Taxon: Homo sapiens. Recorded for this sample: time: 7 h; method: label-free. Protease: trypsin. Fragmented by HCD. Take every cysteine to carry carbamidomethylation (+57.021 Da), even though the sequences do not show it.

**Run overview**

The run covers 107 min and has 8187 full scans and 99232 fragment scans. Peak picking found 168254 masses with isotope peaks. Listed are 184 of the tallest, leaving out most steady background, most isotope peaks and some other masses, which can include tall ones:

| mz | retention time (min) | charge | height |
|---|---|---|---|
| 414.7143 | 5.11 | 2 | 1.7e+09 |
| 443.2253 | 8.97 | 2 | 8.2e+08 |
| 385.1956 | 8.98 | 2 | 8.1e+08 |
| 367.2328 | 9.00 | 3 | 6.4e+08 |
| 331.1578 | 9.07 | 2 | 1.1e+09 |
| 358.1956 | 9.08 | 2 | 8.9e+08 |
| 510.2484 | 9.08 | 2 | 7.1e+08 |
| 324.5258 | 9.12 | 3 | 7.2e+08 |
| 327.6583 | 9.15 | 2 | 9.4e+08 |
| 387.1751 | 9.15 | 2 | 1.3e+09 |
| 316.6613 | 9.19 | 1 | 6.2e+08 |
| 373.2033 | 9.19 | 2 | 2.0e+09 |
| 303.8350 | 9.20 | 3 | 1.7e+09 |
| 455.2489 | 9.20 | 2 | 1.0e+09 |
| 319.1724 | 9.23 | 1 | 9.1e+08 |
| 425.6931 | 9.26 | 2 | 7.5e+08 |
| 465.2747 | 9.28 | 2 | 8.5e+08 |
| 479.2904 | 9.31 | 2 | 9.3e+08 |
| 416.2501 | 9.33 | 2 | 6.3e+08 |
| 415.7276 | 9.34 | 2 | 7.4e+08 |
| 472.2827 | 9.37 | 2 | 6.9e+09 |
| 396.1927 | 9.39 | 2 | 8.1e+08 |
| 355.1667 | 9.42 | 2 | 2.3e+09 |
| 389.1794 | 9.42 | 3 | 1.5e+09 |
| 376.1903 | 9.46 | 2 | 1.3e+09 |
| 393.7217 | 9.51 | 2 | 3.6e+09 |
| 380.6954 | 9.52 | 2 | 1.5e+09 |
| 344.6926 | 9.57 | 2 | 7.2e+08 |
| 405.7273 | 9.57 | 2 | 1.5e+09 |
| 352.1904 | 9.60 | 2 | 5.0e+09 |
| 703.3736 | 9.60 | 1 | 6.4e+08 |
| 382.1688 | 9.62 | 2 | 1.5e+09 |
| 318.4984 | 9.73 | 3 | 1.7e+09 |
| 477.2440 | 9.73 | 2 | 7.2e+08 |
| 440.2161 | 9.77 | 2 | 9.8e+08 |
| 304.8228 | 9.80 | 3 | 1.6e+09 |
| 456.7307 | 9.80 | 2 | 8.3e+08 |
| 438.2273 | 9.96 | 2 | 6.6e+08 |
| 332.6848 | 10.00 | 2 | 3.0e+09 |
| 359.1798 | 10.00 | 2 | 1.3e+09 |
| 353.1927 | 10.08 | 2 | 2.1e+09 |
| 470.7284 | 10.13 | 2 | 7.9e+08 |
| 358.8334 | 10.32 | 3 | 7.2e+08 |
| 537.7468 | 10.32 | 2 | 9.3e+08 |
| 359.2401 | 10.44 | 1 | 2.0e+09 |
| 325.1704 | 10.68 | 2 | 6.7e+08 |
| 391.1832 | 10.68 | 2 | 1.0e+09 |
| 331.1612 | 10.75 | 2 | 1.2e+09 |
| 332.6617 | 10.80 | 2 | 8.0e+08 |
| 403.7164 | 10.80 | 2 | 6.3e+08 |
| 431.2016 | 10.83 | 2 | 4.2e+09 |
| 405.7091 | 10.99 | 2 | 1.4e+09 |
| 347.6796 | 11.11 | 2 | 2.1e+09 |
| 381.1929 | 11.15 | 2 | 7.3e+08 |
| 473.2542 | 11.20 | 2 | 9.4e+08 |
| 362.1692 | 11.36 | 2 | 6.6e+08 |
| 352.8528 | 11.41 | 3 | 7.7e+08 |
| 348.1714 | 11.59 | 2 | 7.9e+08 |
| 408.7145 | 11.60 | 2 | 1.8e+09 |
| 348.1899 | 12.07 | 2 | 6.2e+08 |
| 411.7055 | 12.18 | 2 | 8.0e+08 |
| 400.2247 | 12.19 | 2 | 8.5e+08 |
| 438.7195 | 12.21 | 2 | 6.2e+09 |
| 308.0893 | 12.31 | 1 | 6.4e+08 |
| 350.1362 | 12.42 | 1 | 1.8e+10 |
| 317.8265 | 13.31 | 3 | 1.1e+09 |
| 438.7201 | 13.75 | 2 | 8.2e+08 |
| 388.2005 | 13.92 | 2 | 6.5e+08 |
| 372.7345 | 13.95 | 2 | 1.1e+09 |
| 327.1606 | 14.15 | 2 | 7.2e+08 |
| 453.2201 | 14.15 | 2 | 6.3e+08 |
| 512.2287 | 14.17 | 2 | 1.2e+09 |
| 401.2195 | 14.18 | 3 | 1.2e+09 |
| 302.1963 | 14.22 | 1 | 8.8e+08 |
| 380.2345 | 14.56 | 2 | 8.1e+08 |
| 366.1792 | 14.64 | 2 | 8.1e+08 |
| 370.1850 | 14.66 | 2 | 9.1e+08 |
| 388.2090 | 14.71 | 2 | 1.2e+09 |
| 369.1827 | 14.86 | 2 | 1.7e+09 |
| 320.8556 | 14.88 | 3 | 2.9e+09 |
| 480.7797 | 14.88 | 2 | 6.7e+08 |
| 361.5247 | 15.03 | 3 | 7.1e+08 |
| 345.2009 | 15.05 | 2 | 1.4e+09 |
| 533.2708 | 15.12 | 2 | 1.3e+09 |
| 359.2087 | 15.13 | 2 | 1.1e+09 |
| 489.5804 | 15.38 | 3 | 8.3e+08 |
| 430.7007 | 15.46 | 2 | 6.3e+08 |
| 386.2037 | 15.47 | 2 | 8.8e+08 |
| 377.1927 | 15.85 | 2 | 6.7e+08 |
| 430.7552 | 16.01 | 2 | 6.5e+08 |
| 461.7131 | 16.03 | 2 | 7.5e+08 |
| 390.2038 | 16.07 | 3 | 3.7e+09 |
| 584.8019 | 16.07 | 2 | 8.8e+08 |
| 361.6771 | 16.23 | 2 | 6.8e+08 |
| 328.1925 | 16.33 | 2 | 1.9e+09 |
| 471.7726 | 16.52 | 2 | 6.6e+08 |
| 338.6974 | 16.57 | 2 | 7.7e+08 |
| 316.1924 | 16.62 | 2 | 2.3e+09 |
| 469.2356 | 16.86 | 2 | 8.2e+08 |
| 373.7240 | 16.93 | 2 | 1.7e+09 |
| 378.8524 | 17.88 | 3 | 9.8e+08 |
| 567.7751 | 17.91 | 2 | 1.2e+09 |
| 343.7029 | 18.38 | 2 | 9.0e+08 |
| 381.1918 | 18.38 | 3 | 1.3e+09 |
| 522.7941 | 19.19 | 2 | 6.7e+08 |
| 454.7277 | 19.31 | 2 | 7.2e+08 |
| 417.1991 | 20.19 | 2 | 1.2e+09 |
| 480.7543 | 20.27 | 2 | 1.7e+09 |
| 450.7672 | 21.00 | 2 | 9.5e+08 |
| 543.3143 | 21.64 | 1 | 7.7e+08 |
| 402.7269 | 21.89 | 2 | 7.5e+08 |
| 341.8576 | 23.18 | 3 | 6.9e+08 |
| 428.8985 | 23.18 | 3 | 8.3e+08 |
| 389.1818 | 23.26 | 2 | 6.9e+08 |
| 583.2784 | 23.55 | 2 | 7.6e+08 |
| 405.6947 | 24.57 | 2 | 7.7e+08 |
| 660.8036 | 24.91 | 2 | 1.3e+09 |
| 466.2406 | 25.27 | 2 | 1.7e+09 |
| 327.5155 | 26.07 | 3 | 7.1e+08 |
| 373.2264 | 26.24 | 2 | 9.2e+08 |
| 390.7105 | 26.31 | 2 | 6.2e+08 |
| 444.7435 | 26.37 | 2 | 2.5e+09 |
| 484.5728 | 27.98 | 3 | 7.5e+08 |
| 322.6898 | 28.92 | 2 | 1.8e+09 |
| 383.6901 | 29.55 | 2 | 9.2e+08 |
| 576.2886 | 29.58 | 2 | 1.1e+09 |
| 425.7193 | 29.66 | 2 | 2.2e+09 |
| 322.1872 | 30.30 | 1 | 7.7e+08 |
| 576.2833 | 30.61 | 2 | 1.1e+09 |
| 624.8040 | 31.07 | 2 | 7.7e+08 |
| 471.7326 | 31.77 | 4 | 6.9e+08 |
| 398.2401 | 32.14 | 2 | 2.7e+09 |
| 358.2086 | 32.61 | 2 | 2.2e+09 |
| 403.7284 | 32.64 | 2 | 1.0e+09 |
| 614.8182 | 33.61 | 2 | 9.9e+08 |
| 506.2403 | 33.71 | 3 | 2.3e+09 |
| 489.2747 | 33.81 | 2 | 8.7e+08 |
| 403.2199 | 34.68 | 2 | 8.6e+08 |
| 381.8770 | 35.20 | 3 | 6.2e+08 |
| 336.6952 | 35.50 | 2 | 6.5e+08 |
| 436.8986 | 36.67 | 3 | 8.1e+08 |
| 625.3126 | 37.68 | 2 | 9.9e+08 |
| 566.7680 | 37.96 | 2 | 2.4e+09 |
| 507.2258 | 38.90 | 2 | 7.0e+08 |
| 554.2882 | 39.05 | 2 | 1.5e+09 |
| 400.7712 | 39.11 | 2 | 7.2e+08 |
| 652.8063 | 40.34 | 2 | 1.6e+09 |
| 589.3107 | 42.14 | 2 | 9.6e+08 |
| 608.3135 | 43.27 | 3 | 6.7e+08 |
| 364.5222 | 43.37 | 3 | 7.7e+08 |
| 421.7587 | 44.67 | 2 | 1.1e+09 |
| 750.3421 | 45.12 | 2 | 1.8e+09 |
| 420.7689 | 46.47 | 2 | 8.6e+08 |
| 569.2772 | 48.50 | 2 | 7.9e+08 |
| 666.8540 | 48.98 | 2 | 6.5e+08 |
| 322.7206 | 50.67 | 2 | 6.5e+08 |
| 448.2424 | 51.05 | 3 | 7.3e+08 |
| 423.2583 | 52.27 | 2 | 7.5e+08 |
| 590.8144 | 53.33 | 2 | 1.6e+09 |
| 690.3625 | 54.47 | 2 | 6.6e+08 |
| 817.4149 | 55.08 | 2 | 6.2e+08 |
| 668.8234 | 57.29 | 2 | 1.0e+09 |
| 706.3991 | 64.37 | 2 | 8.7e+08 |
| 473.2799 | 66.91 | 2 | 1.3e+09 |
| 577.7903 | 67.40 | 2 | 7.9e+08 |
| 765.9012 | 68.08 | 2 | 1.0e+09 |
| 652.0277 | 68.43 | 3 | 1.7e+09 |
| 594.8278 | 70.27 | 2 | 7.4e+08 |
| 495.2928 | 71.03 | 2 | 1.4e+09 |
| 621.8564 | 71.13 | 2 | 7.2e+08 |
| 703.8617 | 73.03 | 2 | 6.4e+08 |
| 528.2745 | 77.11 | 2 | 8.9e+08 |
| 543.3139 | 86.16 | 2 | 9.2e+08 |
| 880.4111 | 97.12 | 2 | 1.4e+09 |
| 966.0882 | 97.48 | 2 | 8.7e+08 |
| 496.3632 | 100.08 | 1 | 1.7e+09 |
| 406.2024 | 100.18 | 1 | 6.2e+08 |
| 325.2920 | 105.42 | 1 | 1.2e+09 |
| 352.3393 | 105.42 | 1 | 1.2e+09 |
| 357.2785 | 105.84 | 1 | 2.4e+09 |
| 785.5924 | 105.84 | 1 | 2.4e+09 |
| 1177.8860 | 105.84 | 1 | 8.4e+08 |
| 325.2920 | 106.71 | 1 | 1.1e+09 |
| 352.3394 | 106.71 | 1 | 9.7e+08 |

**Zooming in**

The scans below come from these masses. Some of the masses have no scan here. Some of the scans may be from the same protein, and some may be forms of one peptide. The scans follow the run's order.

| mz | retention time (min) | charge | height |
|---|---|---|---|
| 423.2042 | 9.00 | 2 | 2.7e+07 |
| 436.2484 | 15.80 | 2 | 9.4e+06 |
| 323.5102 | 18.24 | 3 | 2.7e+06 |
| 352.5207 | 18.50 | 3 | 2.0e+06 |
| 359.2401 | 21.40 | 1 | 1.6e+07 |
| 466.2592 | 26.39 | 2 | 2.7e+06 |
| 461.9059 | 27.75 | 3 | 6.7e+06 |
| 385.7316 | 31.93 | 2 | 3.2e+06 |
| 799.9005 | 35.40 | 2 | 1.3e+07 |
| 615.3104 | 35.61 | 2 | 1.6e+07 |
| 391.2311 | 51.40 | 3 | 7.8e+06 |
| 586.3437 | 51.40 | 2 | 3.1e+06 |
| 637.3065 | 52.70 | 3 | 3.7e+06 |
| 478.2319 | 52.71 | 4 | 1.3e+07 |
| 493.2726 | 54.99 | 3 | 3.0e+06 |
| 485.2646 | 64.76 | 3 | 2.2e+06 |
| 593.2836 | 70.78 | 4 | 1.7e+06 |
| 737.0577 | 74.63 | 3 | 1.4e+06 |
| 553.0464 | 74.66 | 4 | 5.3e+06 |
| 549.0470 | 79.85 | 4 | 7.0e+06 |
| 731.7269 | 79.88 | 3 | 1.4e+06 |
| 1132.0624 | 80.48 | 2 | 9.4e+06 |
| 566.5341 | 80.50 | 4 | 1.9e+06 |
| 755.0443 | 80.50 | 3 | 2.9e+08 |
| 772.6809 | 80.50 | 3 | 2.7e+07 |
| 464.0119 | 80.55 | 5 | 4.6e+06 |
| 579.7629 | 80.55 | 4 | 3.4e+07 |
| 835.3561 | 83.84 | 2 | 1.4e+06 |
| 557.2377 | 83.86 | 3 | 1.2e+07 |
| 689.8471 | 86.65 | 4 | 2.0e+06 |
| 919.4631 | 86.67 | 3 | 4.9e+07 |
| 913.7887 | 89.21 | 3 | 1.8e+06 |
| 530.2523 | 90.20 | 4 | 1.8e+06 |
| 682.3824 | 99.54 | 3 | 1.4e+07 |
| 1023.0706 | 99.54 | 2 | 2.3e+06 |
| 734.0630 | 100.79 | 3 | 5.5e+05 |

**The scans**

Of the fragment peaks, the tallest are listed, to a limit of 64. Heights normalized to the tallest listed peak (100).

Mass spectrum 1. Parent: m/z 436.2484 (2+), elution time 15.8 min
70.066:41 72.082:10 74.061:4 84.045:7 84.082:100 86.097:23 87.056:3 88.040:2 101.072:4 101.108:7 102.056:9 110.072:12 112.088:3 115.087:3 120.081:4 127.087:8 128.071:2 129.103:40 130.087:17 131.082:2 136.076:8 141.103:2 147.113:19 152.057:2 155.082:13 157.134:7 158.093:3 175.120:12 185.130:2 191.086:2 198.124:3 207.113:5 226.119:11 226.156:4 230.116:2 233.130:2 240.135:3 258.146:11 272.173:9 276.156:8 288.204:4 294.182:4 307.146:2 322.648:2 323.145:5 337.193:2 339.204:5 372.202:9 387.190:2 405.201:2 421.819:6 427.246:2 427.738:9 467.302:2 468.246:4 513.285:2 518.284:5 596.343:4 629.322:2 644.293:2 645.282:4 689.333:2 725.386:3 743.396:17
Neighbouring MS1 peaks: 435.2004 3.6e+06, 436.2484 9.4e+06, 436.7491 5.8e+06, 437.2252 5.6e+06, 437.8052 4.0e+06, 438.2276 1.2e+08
Interpretation: KQLPEEK
How sure: 70%
Alternatives: KQPLEEK (10%)
Source protein: Tyrosinase (TYR, P14679), if the peptide is right
Assigned peaks, taking the likeliest candidate:
70.066,imm. P
84.045,imm. E-H2O
84.082,imm. K-NH3
86.097,imm. L/I
101.072,imm. Q
101.108,a1
102.056,imm. E
129.103,y1-H2O
130.087,y1-NH3
147.113,y1
240.135,b2-NH3
258.146,y2-H2O
276.156,y2
339.204,int. QLP
372.202,y6++
387.190,y3-H2O
405.201,y3
427.246,precursor-H2O++
427.738,precursor-NH3++
467.302,b4
468.246,int. QLPE
596.343,b5
725.386,b6
743.396,y6

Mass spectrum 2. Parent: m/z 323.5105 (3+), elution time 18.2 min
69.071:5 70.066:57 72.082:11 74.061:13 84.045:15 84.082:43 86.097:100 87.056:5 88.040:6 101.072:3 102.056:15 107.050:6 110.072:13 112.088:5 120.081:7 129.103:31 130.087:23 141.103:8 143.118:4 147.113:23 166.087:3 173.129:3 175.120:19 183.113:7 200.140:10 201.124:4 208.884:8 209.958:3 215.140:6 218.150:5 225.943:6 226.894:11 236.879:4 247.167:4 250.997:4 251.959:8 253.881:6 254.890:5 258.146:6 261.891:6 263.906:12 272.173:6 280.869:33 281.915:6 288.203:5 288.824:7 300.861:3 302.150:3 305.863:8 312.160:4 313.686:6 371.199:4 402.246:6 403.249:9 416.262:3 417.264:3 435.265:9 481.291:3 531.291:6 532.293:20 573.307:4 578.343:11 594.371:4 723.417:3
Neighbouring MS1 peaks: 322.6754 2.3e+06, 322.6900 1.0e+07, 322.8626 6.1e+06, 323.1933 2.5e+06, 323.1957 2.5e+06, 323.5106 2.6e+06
Interpretation: NIDGTHIAK
How sure: 55%
Source protein: Glucose-6-phosphate isomerase (GPI, P06744), if the peptide is right
Assigned peaks:
74.061,y1++
84.082,imm. K-NH3
86.097,imm. L/I
87.056,a1
88.040,imm. D
110.072,imm. H
129.103,y1-H2O
130.087,y1-NH3
147.113,y1
200.140,a2
201.124,y2-NH3
218.150,y2
313.686,y6++
371.199,y7++

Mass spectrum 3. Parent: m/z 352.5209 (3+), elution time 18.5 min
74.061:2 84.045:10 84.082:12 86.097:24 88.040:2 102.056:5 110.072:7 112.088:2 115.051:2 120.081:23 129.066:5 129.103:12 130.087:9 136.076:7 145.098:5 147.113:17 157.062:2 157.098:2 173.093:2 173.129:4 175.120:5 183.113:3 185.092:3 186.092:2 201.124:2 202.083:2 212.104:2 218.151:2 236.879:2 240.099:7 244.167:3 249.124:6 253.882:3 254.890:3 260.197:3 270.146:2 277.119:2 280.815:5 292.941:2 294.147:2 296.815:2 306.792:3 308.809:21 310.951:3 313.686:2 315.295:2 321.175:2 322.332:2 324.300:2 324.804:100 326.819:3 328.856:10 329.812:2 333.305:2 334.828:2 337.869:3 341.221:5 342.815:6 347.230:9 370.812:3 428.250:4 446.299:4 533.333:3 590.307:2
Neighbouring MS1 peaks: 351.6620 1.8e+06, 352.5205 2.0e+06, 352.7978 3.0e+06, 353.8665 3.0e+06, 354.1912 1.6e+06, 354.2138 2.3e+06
Interpretation: SNIDGTHIAK
How sure: 35%
Source protein: Glucose-6-phosphate isomerase (GPI, P06744), if the peptide is right
Assigned peaks:
74.061,y1++
84.082,imm. K-NH3
86.097,imm. L/I
88.040,imm. D
110.072,imm. H
129.103,y1-H2O
130.087,y1-NH3
147.113,y1
201.124,y2-NH3
202.083,b2
218.151,y2
313.686,y6++

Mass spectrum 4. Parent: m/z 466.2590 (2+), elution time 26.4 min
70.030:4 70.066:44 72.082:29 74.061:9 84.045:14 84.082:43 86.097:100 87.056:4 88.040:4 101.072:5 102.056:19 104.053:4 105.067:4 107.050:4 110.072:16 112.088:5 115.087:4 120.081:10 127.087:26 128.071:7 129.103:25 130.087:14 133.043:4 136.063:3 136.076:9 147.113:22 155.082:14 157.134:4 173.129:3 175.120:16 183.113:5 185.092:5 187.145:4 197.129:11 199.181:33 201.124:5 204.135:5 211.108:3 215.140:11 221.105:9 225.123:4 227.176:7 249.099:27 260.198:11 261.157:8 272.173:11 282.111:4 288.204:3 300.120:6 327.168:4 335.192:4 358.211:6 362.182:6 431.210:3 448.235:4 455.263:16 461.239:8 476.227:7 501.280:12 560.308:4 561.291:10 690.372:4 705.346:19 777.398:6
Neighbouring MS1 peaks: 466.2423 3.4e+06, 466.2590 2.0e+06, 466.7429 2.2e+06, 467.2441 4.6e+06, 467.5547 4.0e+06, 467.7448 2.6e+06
Interpretation: LLGSPESTK
How sure: 95%
Source protein: Man(5)GlcNAc(2)-PP-dolichol translocation protein RFT1 (RFT1, Q96AA3)
Assigned peaks:
70.066,imm. P
74.061,imm. T
84.045,imm. E-H2O
84.082,imm. K-NH3
86.097,imm. L/I
102.056,imm. E
129.103,y1-H2O
130.087,y1-NH3
147.113,y1
199.181,a2
227.176,b2
335.192,y3
561.291,y5
705.346,y7

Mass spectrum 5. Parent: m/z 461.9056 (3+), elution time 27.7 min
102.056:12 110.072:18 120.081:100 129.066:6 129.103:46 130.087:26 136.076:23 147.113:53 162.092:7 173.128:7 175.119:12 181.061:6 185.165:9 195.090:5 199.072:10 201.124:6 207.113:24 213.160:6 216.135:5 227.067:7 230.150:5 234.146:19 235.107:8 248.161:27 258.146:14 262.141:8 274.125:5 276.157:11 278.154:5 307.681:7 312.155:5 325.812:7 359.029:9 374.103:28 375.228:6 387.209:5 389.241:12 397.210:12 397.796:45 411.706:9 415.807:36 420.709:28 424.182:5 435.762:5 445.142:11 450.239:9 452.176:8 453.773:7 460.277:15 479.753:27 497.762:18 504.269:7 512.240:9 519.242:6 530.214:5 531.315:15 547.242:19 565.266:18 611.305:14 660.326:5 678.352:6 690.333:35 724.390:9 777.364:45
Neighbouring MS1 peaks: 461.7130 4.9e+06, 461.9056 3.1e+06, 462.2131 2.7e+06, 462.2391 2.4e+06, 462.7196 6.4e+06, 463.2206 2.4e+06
Interpretation: TNHGHILVDYSK
How sure: 99%
Source protein: Glucose-6-phosphate isomerase (GPI, P06744)
Assigned peaks:
110.072,imm. H
129.103,y1-H2O
130.087,y1-NH3
136.076,imm. Y
147.113,y1
199.072,b2-NH3
216.135,y2-H2O
234.146,y2
274.125,b5++
387.209,b7++
397.210,y3
512.240,y4
519.242,a5
530.214,b5-NH3
547.242,b5
611.305,y5
660.326,b6
724.390,y6

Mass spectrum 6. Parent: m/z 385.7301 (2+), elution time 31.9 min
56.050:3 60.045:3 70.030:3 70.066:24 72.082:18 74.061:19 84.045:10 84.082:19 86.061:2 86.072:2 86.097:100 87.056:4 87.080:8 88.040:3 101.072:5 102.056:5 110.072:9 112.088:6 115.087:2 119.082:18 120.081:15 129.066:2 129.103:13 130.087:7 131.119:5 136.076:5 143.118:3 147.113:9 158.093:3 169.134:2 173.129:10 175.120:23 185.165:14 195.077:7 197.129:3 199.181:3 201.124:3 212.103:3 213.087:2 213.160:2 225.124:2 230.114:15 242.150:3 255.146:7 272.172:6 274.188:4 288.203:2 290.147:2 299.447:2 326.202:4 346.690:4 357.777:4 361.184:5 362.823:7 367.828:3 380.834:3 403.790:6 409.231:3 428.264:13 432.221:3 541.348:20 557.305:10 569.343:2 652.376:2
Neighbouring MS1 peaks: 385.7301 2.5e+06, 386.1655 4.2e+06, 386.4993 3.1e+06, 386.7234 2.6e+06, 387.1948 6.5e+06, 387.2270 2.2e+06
Interpretation: TQLGVPR
How sure: 95%
Source protein: Man(5)GlcNAc(2)-PP-dolichol translocation protein RFT1 (RFT1, Q96AA3)
Assigned peaks:
70.066,imm. P
72.082,imm. V
74.061,a1
84.045,imm. Q-NH3
86.097,imm. L/I
101.072,imm. Q
112.088,imm. R-NH3
158.093,y1-NH3
169.134,int. VP-CO
175.120,y1
197.129,int. VP
212.103,b2-H2O
213.087,b2-NH3
230.114,b2
242.150,int. QL
255.146,y2-NH3
272.172,y2
428.264,y4
541.348,y5
652.376,y6-NH3

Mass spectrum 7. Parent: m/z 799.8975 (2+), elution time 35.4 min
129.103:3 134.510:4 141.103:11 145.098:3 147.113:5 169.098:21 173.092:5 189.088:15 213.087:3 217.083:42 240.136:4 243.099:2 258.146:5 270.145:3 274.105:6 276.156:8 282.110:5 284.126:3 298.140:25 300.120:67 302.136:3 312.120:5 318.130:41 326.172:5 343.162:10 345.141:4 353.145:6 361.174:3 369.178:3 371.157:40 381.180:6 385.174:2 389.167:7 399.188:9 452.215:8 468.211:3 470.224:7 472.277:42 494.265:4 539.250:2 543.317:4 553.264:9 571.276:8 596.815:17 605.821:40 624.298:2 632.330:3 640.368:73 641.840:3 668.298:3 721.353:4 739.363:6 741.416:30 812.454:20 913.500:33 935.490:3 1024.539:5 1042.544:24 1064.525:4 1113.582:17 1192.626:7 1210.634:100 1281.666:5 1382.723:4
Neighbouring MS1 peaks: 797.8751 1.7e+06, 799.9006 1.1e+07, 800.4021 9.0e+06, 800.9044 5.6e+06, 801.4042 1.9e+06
Interpretation: SETAPAETATPAPVEK
How sure: 99%
Source protein: Histone H1.5 (H1-5, P16401)
Assigned peaks:
129.103,y1-H2O
141.103,int. AP-CO
145.098,int. TA-CO
147.113,y1
169.098,int. AP
173.092,int. TA
189.088,a2
217.083,b2
240.136,int. APA
258.146,y2-H2O
270.145,int. TAP
276.156,y2
284.126,int. ETA-H2O
298.140,int. PAE
300.120,b3-H2O
302.136,int. ETA
318.130,b3
326.172,int. PVE
361.174,a4
369.178,int. APAE
371.157,b4-H2O
389.167,b4
399.188,int. ETAP
468.211,b5-H2O
470.224,int. PAETA
472.277,y4
494.265,int. PAPVE
539.250,b6-H2O
543.317,y5
571.276,int. PAETAT
596.815,y12-H2O++
605.821,y12++
632.330,y13-H2O++
640.368,y6
741.416,y7
812.454,y8
913.500,y9
1024.539,y10-H2O
1042.544,y10
1113.582,y11
1192.626,y12-H2O
1210.634,y12
1281.666,y13
1382.723,y14

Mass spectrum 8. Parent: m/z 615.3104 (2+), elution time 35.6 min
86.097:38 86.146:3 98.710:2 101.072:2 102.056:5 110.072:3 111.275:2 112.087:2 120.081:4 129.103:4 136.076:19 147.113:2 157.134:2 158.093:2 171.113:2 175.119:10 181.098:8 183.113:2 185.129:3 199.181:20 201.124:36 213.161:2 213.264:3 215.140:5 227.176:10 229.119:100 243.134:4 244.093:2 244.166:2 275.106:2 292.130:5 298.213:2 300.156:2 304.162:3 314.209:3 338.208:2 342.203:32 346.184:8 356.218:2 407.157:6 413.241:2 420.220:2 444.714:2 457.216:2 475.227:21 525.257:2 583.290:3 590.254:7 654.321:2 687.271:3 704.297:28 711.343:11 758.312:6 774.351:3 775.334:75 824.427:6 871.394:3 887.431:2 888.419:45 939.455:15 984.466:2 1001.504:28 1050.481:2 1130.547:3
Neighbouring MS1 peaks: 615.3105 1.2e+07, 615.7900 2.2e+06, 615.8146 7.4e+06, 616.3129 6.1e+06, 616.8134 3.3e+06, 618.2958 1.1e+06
Interpretation: VEIIANDQ(+0.98)GNR
How sure: 60%
Alternatives: VEILANDQ(+0.98)GNR (35%)
Source protein: Heat shock cognate 71 kDa protein (HSPA8, P11142) (or a close relative)
Assigned peaks, taking the likeliest candidate:
86.097,imm. L/I
102.056,imm. E
112.087,imm. R-NH3
157.134,int. IA-CO
158.093,y1-NH3
175.119,y1
185.129,int. IA
199.181,int. II-CO
201.124,a2
215.140,int. EI-CO
227.176,int. II
229.119,b2
243.134,int. EI
298.213,int. IIA
314.209,a3
338.208,int. EII-H2O
342.203,b3
346.184,y3
356.218,int. EII
444.714,y8++
457.216,y4-H2O
475.227,y4
590.254,y5
687.271,y6-NH3
704.297,y6
758.312,y7-NH3
775.334,y7
871.394,y8-NH3
888.419,y8
1001.504,y9
1130.547,y10

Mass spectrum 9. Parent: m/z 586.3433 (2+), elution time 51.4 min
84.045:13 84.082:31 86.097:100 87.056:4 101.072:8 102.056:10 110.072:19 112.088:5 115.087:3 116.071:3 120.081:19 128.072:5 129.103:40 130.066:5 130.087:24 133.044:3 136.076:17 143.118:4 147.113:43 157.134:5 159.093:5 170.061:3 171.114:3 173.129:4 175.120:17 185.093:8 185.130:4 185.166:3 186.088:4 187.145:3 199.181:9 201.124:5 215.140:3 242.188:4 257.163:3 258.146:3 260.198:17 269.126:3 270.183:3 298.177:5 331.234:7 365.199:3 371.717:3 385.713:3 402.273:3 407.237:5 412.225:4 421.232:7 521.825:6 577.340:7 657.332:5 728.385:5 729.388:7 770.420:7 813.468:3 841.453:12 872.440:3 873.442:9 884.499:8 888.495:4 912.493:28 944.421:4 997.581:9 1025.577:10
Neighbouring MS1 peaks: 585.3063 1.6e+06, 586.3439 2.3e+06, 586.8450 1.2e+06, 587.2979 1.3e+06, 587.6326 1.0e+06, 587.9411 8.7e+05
Interpretation: ERNGLSLAALK
How sure: 99%
Source protein: Histone H1.5 (H1-5, P16401)
Assigned peaks:
84.045,imm. E-H2O
84.082,imm. K-NH3
86.097,imm. L/I
87.056,imm. N
102.056,a1
112.088,imm. R-NH3
129.103,y1-H2O
130.087,y1-NH3
143.118,int. GL-CO
147.113,y1
157.134,int. LA-CO
171.114,int. GL
173.129,int. LS-CO
185.130,int. LA
201.124,int. LS
242.188,y2-H2O
258.146,int. GLS
260.198,y2
269.126,b2-NH3
331.234,y3
385.713,b7++
402.273,y4
412.225,b8-H2O++
421.232,b8++
521.825,y10++
577.340,precursor-H2O++
657.332,b6
770.420,b7
841.453,b8
884.499,a9
912.493,b9
997.581,a10
1025.577,b10

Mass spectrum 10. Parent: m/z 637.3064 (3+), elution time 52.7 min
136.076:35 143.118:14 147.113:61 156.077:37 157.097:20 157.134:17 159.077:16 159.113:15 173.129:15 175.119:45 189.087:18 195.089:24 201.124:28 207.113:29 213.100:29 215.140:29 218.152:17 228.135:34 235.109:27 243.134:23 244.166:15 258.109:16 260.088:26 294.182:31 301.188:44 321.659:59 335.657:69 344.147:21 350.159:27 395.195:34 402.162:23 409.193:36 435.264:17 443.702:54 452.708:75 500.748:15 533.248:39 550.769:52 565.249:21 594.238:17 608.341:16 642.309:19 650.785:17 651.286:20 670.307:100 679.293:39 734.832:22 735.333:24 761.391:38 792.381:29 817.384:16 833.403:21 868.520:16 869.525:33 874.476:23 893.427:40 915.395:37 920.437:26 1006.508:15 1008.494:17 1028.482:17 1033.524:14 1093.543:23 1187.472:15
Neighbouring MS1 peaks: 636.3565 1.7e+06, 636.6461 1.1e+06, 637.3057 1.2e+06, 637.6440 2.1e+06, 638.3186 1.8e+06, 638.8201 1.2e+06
Interpretation: DRFNHFSLTLNTNHGH
How sure: 99%
Source protein: Glucose-6-phosphate isomerase (GPI, P06744)
Assigned peaks:
156.077,y1
195.089,y2-H2O
213.100,y2
335.657,b5++
350.159,y3
409.193,b6++
443.702,b7-H2O++
452.708,b7++
533.248,b4
550.769,b9-H2O++
565.249,y5
642.309,a5
670.307,b5
679.293,y6
792.381,y7
817.384,b6
893.427,y8
1006.508,y9
1093.543,y10

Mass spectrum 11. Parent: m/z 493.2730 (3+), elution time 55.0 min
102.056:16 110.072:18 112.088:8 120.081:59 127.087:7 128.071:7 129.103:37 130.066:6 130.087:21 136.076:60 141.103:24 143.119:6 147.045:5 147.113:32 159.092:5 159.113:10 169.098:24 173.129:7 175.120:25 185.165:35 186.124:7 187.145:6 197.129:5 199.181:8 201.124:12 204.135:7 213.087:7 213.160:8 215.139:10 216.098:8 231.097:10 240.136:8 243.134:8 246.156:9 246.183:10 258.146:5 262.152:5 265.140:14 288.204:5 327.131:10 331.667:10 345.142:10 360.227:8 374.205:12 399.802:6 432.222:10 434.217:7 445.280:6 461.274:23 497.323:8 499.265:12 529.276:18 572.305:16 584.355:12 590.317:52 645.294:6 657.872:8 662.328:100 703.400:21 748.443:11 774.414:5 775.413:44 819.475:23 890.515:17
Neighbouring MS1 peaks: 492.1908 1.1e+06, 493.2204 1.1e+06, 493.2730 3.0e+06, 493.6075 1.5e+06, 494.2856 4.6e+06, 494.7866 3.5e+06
Interpretation: YNRLDIIETNVK
How sure: 99%
Source protein: Elongator complex protein 1 (ELP1, O95163)
Assigned peaks:
102.056,imm. E
112.088,imm. R-NH3
129.103,y1-H2O
130.087,y1-NH3
136.076,imm. Y
147.113,y1
213.087,int. ET-H2O
215.139,int. IE-CO
216.098,int. TN
231.097,int. ET
243.134,int. IE
246.183,y2
327.131,int. ETN-H2O
331.667,b5++
345.142,int. ETN
360.227,y3
434.217,b3
461.274,y4
499.265,int. NRLD
572.305,y5-H2O
590.317,y5
657.872,y11++
662.328,b5
703.400,y6
775.413,b6

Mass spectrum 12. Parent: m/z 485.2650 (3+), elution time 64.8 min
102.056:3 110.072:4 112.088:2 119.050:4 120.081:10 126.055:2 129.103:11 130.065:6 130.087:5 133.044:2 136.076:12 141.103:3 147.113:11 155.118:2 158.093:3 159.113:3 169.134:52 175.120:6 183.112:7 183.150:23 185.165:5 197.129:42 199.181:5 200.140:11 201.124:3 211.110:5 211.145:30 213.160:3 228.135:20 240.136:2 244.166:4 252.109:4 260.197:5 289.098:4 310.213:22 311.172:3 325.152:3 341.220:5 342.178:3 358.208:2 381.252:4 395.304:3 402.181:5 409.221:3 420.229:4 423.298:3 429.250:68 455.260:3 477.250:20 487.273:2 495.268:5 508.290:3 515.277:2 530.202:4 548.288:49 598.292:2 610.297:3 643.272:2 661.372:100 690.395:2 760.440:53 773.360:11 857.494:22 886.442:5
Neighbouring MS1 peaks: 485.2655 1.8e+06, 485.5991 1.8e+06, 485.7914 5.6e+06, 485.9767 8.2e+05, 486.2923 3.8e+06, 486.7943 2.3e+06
Interpretation: INLNLIYDHNPK
How sure: 99%
Source protein: Elongator complex protein 1 (ELP1, O95163)
Assigned peaks:
110.072,imm. H
129.103,y1-H2O
130.087,y1-NH3
136.076,imm. Y
147.113,y1
200.140,a2
211.110,b2-NH3
228.135,b2
244.166,y2
341.220,b3
342.178,int. NLN
358.208,y3
455.260,b4
495.268,y4
530.202,int. YDHN
548.288,y9-H2O++
610.297,y5
773.360,y6
886.442,y7

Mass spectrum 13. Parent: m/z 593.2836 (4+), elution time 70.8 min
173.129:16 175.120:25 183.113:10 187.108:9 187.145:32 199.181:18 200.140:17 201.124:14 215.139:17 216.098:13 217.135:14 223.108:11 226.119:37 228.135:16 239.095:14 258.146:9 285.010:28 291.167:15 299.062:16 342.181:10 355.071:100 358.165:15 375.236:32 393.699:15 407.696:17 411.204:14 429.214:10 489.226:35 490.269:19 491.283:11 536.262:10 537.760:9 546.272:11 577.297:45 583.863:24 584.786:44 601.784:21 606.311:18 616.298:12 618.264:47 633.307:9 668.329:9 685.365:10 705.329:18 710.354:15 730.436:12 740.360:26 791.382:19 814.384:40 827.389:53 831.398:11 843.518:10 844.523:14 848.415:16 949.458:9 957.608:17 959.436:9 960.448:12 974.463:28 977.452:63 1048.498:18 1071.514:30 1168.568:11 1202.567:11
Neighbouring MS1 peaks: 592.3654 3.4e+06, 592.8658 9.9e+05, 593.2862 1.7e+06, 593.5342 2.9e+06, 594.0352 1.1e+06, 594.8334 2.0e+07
Interpretation: DVHHEPVYPQPPFSYSDLSR
How sure: 99%
Source protein: DNA polymerase alpha subunit B (POLA2, Q14181)
Assigned peaks:
173.129,int. LS-CO
175.120,y1
183.113,int. LS-H2O
187.108,a2
201.124,int. LS
226.119,int. PQ
342.181,int. PPF
358.165,b6++
375.236,y3
407.696,b7++
429.214,int. PPFS
489.226,b4
490.269,y4
536.262,y9++
537.760,b9++
577.297,y5
584.786,y10++
601.784,b10++
618.264,b5
740.360,y6
814.384,b7
827.389,y7
949.458,a8
959.436,b8-H2O
974.463,y8
977.452,b8
1071.514,y9
1168.568,y10
1202.567,b10

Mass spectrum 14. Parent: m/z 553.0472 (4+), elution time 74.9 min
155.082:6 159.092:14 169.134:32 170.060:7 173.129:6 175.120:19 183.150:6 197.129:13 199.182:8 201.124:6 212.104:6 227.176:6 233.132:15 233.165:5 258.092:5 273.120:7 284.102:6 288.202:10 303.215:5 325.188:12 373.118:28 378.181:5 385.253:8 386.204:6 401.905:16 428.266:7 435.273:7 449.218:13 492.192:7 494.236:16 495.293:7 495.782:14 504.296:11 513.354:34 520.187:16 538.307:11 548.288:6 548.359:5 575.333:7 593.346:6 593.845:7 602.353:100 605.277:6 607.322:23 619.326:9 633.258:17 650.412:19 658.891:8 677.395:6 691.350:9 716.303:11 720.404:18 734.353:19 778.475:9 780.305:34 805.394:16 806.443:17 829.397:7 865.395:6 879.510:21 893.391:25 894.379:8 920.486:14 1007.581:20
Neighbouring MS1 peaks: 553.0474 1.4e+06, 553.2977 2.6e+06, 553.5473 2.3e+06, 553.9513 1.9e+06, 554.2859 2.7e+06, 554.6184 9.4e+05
Interpretation: M(+15.99)IPCDFLIPVQTQHPIRK
How sure: 99%
Source protein: Glucose-6-phosphate isomerase (GPI, P06744)
Assigned peaks:
197.129,b2-CH4SO
199.182,int. LI-CO
227.176,int. LI
233.132,a2
258.092,int. PC
303.215,y2
325.188,int. PVQ
373.118,int. PCD
401.905,y10+++
495.293,y8-H2O++
495.782,y8-NH3++
504.296,y8++
513.354,y4
520.187,int. PCDF
593.346,y10-H2O++
593.845,y10-NH3++
602.353,y10++
650.412,y5
658.891,y11++
691.350,int. PVQTQH
778.475,y6
780.305,b6
829.397,b7-CH4SO
865.395,a7
879.510,y7
893.391,b7
1007.581,y8

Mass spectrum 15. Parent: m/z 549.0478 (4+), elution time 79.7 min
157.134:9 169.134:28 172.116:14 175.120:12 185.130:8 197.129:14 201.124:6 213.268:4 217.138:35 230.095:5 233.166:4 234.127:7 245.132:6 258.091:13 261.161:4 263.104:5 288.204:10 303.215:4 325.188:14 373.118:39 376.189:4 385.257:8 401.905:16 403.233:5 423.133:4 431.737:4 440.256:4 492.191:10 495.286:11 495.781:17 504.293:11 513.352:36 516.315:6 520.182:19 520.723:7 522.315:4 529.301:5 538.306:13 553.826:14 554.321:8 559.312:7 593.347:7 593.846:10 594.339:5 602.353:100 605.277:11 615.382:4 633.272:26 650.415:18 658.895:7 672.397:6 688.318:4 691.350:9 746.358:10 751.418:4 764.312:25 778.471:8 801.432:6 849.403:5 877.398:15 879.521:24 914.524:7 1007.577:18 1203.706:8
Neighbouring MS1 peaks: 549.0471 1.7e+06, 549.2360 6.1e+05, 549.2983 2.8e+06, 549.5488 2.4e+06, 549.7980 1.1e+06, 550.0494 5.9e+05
Against scan 14, this peptide measures about 16.00 Da lighter. Shared peaks include that scan's y5, y6, y7, y8, y8++, y10++, y10+++ and y11++. Moved by the same mass: scan 14's b6 to 764.312, b7 to 877.398.
Interpretation: MIPCDFLIPVQTQHPIRK
How sure: 99%
Source protein: Glucose-6-phosphate isomerase (GPI, P06744)
Assigned peaks:
169.134,int. PV-CO
197.129,int. PV
217.138,a2
230.095,int. PC-CO
233.166,int. FL-CO
245.132,b2
258.091,int. PC
261.161,int. FL
263.104,int. DF
303.215,y2
325.188,int. PVQ
373.118,int. PCD
376.189,int. DFL
401.905,y10+++
423.133,int. CDF
495.286,y8-H2O++
495.781,y8-NH3++
504.293,y8++
513.352,y4
553.826,y9++
593.347,y10-H2O++
593.846,y10-NH3++
602.353,y10++
633.272,int. PCDFL
650.415,y5
658.895,y11++
691.350,int. PVQTQH
746.358,int. PCDFLI
764.312,b6
778.471,y6
849.403,a7
877.398,b7
879.521,y7
1007.577,y8
1203.706,y10

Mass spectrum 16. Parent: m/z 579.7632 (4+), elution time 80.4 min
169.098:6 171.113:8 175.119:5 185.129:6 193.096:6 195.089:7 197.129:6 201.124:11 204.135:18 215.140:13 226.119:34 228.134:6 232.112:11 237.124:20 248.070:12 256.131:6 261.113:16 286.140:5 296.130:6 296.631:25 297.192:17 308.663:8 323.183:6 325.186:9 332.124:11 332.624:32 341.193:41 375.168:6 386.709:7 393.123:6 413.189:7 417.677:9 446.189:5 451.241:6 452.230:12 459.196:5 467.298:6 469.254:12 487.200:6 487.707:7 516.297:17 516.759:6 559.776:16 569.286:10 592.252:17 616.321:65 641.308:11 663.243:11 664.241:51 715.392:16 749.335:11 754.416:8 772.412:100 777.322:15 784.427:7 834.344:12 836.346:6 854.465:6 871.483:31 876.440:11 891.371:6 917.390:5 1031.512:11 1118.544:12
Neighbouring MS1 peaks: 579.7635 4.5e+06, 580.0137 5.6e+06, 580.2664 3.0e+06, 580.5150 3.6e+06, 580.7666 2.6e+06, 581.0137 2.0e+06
Interpretation: GPAVGIDLGTTYSCVGVFQHGK and an iron(III) ion in place of three protons (+52.911 Da), position not fixed by the fragments
How sure: 90%
Source protein: Heat shock cognate 71 kDa protein (HSPA8, P11142)
Assigned peaks:
169.098,int. PA
171.113,int. AV
195.089,int. HG
204.135,y2
226.119,b3
228.134,int. AVG
248.070,int. SC
297.192,a4
308.663,y5++
323.183,y3-H2O
325.186,b4
341.193,y3
386.709,y7++
451.241,y4-H2O
452.230,y4-NH3
469.254,y4
559.776,y10++
616.321,y5
641.308,y11++
715.392,y6
772.412,y7
871.483,y8
1031.512,y9
1118.544,y10

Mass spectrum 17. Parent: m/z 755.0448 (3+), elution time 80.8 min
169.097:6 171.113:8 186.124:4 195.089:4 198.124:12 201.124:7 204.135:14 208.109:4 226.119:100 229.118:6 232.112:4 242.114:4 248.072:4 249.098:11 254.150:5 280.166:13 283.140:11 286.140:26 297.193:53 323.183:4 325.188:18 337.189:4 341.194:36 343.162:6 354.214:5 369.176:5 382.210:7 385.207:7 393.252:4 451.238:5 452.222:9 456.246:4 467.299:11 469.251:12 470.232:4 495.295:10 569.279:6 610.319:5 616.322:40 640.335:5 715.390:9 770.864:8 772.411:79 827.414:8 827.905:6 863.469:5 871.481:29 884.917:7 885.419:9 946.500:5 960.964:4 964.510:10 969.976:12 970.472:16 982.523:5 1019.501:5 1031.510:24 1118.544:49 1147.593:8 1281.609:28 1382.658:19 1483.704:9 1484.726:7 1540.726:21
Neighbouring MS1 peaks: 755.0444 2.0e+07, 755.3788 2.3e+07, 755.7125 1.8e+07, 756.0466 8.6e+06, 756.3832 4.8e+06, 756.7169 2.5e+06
Compared with scan 16, this peptide measures about 52.91 Da lighter. The peaks in common include that scan's y3, y4, y5, y6, y7, y8, y9 and y10.
Interpretation: GPAVGIDLGTTYSCVGVFQHGK
How sure: 99%
Source protein: Heat shock cognate 71 kDa protein (HSPA8, P11142)
Assigned peaks:
169.097,int. PA
171.113,int. AV
186.124,y2-H2O
195.089,int. HG
198.124,a3
201.124,int. ID-CO
204.135,y2
208.109,b3-H2O
226.119,b3
229.118,int. ID
248.072,int. SC
286.140,int. GID
297.193,a4
323.183,y3-H2O
325.188,b4
341.194,y3
354.214,a5
382.210,b5
385.207,int. VGID
452.222,y4-NH3
467.299,a6
469.251,y4
495.295,b6
610.319,b7
616.322,y5
715.390,y6
770.864,y14++
772.411,y7
827.414,y15++
863.469,b10-H2O
871.481,y8
884.917,y16++
885.419,y16++ isotope
960.964,y18-H2O++
964.510,b11-H2O
969.976,y18++
970.472,y18++ isotope
982.523,b11
1019.501,y19++
1031.510,y9
1118.544,y10
1281.609,y11
1382.658,y12
1483.704,y13
1540.726,y14

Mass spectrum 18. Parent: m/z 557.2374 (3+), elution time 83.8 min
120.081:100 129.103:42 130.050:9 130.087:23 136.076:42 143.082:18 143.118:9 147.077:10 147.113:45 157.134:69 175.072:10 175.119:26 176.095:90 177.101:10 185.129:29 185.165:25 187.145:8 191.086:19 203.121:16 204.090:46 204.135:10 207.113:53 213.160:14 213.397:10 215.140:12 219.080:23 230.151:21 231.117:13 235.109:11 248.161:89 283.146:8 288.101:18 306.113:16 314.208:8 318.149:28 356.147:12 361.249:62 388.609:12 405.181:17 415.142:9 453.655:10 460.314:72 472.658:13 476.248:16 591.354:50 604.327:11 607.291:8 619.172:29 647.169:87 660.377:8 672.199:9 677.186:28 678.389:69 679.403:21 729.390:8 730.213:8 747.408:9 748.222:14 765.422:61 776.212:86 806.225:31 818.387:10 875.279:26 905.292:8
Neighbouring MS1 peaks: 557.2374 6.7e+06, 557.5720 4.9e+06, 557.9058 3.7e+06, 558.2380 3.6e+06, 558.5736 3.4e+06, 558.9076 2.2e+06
Interpretation: SFYPEEVSSMVLTK with an iron(III) ion in place of three protons (+52.911 Da); the site is not settled
How sure: 90%
Source protein: Heat shock cognate 71 kDa protein (HSPA8, P11142)
Assigned peaks:
120.081,imm. F
129.103,y1-H2O
130.087,y1-NH3
136.076,imm. Y
147.077,int. SS-CO
147.113,y1
175.072,int. SS
185.165,int. VL-CO
187.145,int. LT-CO
191.086,int. SM-CO
203.121,int. MV-CO
207.113,a2
213.160,int. VL
215.140,int. LT
219.080,int. SM
230.151,y2-H2O
231.117,int. MV
235.109,b2
248.161,y2
288.101,int. SSM-H2O
306.113,int. SSM
314.208,int. VLT
318.149,int. SMV
361.249,y3
405.181,int. VSSM
460.314,y4
591.354,y5
660.377,y6-H2O
677.186,b5
678.389,y6
747.408,y7-H2O
765.422,y7
806.225,b6
905.292,b7

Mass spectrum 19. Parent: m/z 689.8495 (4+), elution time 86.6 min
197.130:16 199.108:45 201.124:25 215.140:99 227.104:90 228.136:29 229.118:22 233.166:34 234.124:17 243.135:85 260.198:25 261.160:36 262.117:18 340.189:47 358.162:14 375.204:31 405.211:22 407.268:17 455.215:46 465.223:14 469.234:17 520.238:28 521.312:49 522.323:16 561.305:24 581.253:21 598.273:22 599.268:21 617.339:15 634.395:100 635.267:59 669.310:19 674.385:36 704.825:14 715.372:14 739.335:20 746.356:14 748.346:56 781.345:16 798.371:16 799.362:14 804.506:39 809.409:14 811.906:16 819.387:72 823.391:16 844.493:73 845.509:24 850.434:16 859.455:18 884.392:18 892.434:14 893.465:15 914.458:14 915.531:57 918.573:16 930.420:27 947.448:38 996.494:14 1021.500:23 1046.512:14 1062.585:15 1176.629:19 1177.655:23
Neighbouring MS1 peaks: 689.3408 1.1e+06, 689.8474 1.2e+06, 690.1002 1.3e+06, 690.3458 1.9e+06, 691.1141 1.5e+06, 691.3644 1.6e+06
Interpretation: IEPELDGSAQVTSHDASTNGLINFIK
How sure: 90%
Source protein: Glucose-6-phosphate isomerase (GPI, P06744)
Assigned peaks:
215.140,a2
243.135,b2
260.198,y2
261.160,y4++
340.189,b3
358.162,int. ELD
375.204,int. INF
407.268,y3
455.215,int. PELD
469.234,b4
521.312,y4
599.268,int. PELDGS
634.395,y5
715.372,y13++
804.506,y7
809.409,y15++
823.391,b8-H2O
850.434,y16-NH3++
914.458,y17-NH3++
1177.655,y11

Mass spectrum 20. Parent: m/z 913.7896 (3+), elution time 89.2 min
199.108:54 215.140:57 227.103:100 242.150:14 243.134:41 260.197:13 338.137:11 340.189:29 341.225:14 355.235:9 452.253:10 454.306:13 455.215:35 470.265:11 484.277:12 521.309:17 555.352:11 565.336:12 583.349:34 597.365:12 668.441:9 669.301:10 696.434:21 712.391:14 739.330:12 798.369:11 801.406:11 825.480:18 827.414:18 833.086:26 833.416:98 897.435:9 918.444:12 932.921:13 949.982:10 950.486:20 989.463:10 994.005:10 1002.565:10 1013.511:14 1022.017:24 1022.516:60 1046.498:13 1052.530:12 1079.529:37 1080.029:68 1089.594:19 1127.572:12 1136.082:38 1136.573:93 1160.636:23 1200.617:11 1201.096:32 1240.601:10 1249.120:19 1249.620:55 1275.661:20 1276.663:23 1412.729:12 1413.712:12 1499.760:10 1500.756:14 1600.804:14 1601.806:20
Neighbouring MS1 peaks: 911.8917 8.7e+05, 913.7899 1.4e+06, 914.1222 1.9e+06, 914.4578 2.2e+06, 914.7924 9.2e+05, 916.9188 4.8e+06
Against scan 19, the neutral mass is about 17.02 Da lighter. Shared peaks include scan 19's b2, b3, y2 and y4. Moved by the same mass: scan 19's y11 to 1160.636.
Interpretation: IEPELDGSAQVTSHDASTN(-17.03)GLINFIK
How sure: 70%
Source protein: Glucose-6-phosphate isomerase (GPI, P06744), if the peptide is right
Assigned peaks:
215.140,a2
243.134,b2
260.197,y2
340.189,b3
455.215,int. PELD
521.309,y4
833.086,y24+++
949.982,y18++
950.486,y18++ isotope
1002.565,y9
1013.511,y20-NH3++
1022.017,y20++
1079.529,y21++
1080.029,y21++ isotope
1089.594,y10
1127.572,y22-NH3++
1136.082,y22++
1160.636,y11
1240.601,b12
1249.120,y24++
1249.620,y24++ isotope
1275.661,y12
1276.663,y12 isotope
1412.729,y13
1499.760,y14
1500.756,y14 isotope
1600.804,y15
1601.806,y15 isotope

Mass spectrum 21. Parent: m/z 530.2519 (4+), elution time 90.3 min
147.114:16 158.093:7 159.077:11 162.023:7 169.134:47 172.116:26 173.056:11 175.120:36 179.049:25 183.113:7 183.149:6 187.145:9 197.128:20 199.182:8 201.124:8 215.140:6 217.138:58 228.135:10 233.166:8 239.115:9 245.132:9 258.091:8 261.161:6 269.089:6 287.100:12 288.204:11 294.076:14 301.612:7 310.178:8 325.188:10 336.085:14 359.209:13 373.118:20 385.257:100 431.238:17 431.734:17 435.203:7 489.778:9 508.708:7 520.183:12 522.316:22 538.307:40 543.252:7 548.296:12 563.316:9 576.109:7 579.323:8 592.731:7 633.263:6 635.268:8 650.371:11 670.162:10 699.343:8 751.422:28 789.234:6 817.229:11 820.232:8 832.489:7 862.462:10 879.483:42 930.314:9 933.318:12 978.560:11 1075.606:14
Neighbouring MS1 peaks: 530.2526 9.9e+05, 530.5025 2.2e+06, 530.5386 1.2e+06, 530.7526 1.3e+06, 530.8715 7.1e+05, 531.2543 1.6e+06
Interpretation: MIPCDFLIPVQTQHPIR with an iron(III) ion in place of three protons (+52.911 Da) (unlocalised)
How sure: 90%
Source protein: Glucose-6-phosphate isomerase (GPI, P06744)
Assigned peaks:
158.093,y1-NH3
169.134,int. PV-CO
175.120,y1
197.128,int. PV
217.138,a2
228.135,int. VQ
233.166,int. FL-CO
245.132,b2
258.091,int. PC
261.161,int. FL
288.204,y2
325.188,int. PVQ
359.209,y9+++
385.257,y3
431.238,y7-H2O++
431.734,y7-NH3++
489.778,y8++
522.316,y4
538.307,y9++
650.371,y5
670.162,b5
751.422,y6
789.234,a6
817.229,b6
862.462,y7-NH3
879.483,y7
930.314,b7
978.560,y8
1075.606,y9

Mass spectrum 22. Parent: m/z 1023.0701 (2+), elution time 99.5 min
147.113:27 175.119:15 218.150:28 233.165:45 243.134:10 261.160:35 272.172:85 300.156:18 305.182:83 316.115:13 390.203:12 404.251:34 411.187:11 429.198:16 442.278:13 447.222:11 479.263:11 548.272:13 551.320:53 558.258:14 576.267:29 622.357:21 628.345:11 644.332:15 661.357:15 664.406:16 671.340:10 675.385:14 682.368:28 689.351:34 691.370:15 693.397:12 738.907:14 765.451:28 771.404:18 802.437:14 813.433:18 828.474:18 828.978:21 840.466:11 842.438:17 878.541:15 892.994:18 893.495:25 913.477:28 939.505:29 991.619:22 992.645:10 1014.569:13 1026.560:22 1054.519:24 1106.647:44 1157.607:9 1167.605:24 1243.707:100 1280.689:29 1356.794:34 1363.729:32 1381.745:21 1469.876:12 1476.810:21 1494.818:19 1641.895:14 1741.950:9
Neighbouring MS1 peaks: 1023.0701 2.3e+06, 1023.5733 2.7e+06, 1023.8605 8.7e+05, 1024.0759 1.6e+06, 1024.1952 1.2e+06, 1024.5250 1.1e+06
Interpretation: FLEGELIHDLLTIFVSAK
How sure: 99%
Source protein: Eukaryotic translation initiation factor 3 subunit M (EIF3M, Q7L2H7)
Assigned peaks:
147.113,y1
218.150,y2
233.165,a2
243.134,int. LE
261.160,b2
300.156,int. LEG
305.182,y3
316.115,int. EGE
390.203,b3
404.251,y4
429.198,int. LEGE
447.222,b4
479.263,int. LIHD
548.272,a5
551.320,y5
558.258,b5-H2O
576.267,b5
622.357,y11++
661.357,a6
664.406,y6
671.340,b6-H2O
682.368,b12-H2O++
689.351,b6
691.370,b12++
738.907,b13-H2O++
765.451,y7
802.437,b7
828.474,y15++
828.978,y15++ isotope
878.541,y8
892.994,y16++
893.495,y16++ isotope
991.619,y9
1054.519,b9
1106.647,y10
1167.605,b10
1243.707,y11
1280.689,b11
1356.794,y12
1363.729,b12-H2O
1381.745,b12
1469.876,y13
1476.810,b13-H2O
1494.818,b13
1641.895,b14

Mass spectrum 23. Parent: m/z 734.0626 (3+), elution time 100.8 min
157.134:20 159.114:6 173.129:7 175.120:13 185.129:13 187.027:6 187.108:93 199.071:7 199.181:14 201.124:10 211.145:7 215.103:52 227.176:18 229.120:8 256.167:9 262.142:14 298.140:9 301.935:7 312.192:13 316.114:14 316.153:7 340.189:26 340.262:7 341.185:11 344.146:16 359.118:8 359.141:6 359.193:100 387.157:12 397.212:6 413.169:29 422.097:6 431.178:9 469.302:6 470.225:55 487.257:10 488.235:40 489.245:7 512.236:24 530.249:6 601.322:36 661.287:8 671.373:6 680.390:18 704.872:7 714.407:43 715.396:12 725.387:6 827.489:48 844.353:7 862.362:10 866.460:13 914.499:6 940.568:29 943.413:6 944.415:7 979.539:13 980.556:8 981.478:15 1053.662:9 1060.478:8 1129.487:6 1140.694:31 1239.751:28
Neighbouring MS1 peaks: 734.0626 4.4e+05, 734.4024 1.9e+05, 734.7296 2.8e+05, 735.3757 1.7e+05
Interpretation: DVESVMNSVVSLLLILEPDK
How sure: 99%
Source protein: Eukaryotic translation initiation factor 3 subunit M (EIF3M, Q7L2H7)
Assigned peaks:
173.129,int. SL-CO
187.108,a2
199.181,int. LL-CO
201.124,int. SL
215.103,b2
227.176,int. LL
229.120,int. VE
262.142,y2
316.153,a3
340.189,int. LEP
340.262,int. LLL
341.185,y3-H2O
344.146,b3
359.193,y3
413.169,b4-H2O
431.178,b4
469.302,int. LILE
470.225,y4-H2O
488.235,y4
512.236,b5-H2O
530.249,b5
601.322,y5
661.287,b6
714.407,y6
827.489,y7
844.353,b8-H2O
862.362,b8
940.568,y8
943.413,b9-H2O
944.415,b9-NH3
1053.662,y9
1140.694,y10
1239.751,y11

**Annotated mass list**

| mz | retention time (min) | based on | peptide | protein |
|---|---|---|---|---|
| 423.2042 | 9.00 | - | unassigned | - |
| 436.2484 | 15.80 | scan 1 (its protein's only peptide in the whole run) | KQLPEEK (uncertain) | TYR, if the peptide is right (rests on one peptide) |
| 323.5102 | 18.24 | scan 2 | NIDGTHIAK (uncertain) | GPI, if the peptide is right |
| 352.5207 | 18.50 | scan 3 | SNIDGTHIAK (only a guess) | GPI, if the peptide is right |
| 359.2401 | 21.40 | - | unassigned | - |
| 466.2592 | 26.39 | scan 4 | LLGSPESTK | RFT1 |
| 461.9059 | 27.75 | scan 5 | TNHGHILVDYSK | GPI |
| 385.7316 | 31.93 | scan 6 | TQLGVPR | RFT1 |
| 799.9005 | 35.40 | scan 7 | SETAPAETATPAPVEK | H1-5 |
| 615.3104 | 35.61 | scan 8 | VEIIANDQ(+0.98)GNR (I or L uncertain) | HSPA8 (or a close relative) |
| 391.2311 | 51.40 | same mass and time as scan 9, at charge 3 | ERNGLSLAALK | H1-5 |
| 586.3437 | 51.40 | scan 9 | ERNGLSLAALK | H1-5 |
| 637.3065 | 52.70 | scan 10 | DRFNHFSLTLNTNHGH | GPI |
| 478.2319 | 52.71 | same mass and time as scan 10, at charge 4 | DRFNHFSLTLNTNHGH | GPI |
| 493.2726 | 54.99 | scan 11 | YNRLDIIETNVK | ELP1 |
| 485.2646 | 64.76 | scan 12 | INLNLIYDHNPK | ELP1 |
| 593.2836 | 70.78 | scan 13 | DVHHEPVYPQPPFSYSDLSR | POLA2 |
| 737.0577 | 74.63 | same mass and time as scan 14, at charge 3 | M(+15.99)IPCDFLIPVQTQHPIRK | GPI |
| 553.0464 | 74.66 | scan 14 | M(+15.99)IPCDFLIPVQTQHPIRK | GPI |
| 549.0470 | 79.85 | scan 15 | MIPCDFLIPVQTQHPIRK | GPI |
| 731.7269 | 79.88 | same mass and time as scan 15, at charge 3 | MIPCDFLIPVQTQHPIRK | GPI |
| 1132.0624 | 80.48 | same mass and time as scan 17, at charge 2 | GPAVGIDLGTTYSCVGVFQHGK | HSPA8 |
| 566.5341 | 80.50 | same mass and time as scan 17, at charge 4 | GPAVGIDLGTTYSCVGVFQHGK | HSPA8 |
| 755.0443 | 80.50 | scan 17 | GPAVGIDLGTTYSCVGVFQHGK | HSPA8 |
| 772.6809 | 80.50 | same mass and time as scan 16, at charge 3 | GPAVGIDLGTTYSCVGVFQHGK + an iron(III) ion in place of three protons (+52.911 Da) (site open) | HSPA8 |
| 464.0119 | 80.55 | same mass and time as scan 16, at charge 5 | GPAVGIDLGTTYSCVGVFQHGK with an iron(III) ion in place of three protons (+52.911 Da); the site is not settled | HSPA8 |
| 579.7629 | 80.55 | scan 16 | GPAVGIDLGTTYSCVGVFQHGK, carrying an iron(III) ion in place of three protons (+52.911 Da) at an undetermined site | HSPA8 |
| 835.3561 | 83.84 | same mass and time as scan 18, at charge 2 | SFYPEEVSSMVLTK plus an iron(III) ion in place of three protons (+52.911 Da), site not determined | HSPA8 |
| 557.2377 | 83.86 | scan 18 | SFYPEEVSSMVLTK + an iron(III) ion in place of three protons (+52.911 Da) (site open) | HSPA8 |
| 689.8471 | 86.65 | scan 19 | IEPELDGSAQVTSHDASTNGLINFIK | GPI |
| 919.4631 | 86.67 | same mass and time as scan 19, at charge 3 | IEPELDGSAQVTSHDASTNGLINFIK | GPI |
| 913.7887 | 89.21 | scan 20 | IEPELDGSAQVTSHDASTN(-17.03)GLINFIK (uncertain) | GPI, if the peptide is right |
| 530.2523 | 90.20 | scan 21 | MIPCDFLIPVQTQHPIR + an iron(III) ion in place of three protons (+52.911 Da) (site open) | GPI |
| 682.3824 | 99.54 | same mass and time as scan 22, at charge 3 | FLEGELIHDLLTIFVSAK | EIF3M |
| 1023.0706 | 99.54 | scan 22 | FLEGELIHDLLTIFVSAK | EIF3M |
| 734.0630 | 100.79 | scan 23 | DVESVMNSVVSLLLILEPDK | EIF3M |

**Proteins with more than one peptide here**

- Scans 4 and 6: 2 peptides of Man(5)GlcNAc(2)-PP-dolichol translocation protein RFT1 (RFT1, Q96AA3). These scans cover residues 204-212 and 529-535 of its 541 residues.
- Scans 5, 10, 14, 15, 19 and 21: 5 peptides of Glucose-6-phosphate isomerase (GPI, P06744). These scans cover residues 35-57, 401-418 and 525-550 of its 558 residues. Scans 2, 3 and 20 may belong here too.
- Scans 7 and 9: 2 peptides of Histone H1.5 (H1-5, P16401). These scans cover residues 2-17 and 56-66 of its 226 residues.
- Scans 8, 16, 17 and 18: 3 peptides of Heat shock cognate 71 kDa protein (HSPA8, P11142). These scans cover residues 4-36 and 113-126 of its 646 residues. 1 of the peptides could also come from a close relative.
- Scans 11 and 12: 2 peptides of Elongator complex protein 1 (ELP1, O95163). These scans cover residues 750-761 and 1099-1110 of its 1332 residues.
- Scans 22 and 23: 2 peptides of Eukaryotic translation initiation factor 3 subunit M (EIF3M, Q7L2H7). These scans cover residues 59-78 and 231-248 of its 374 residues.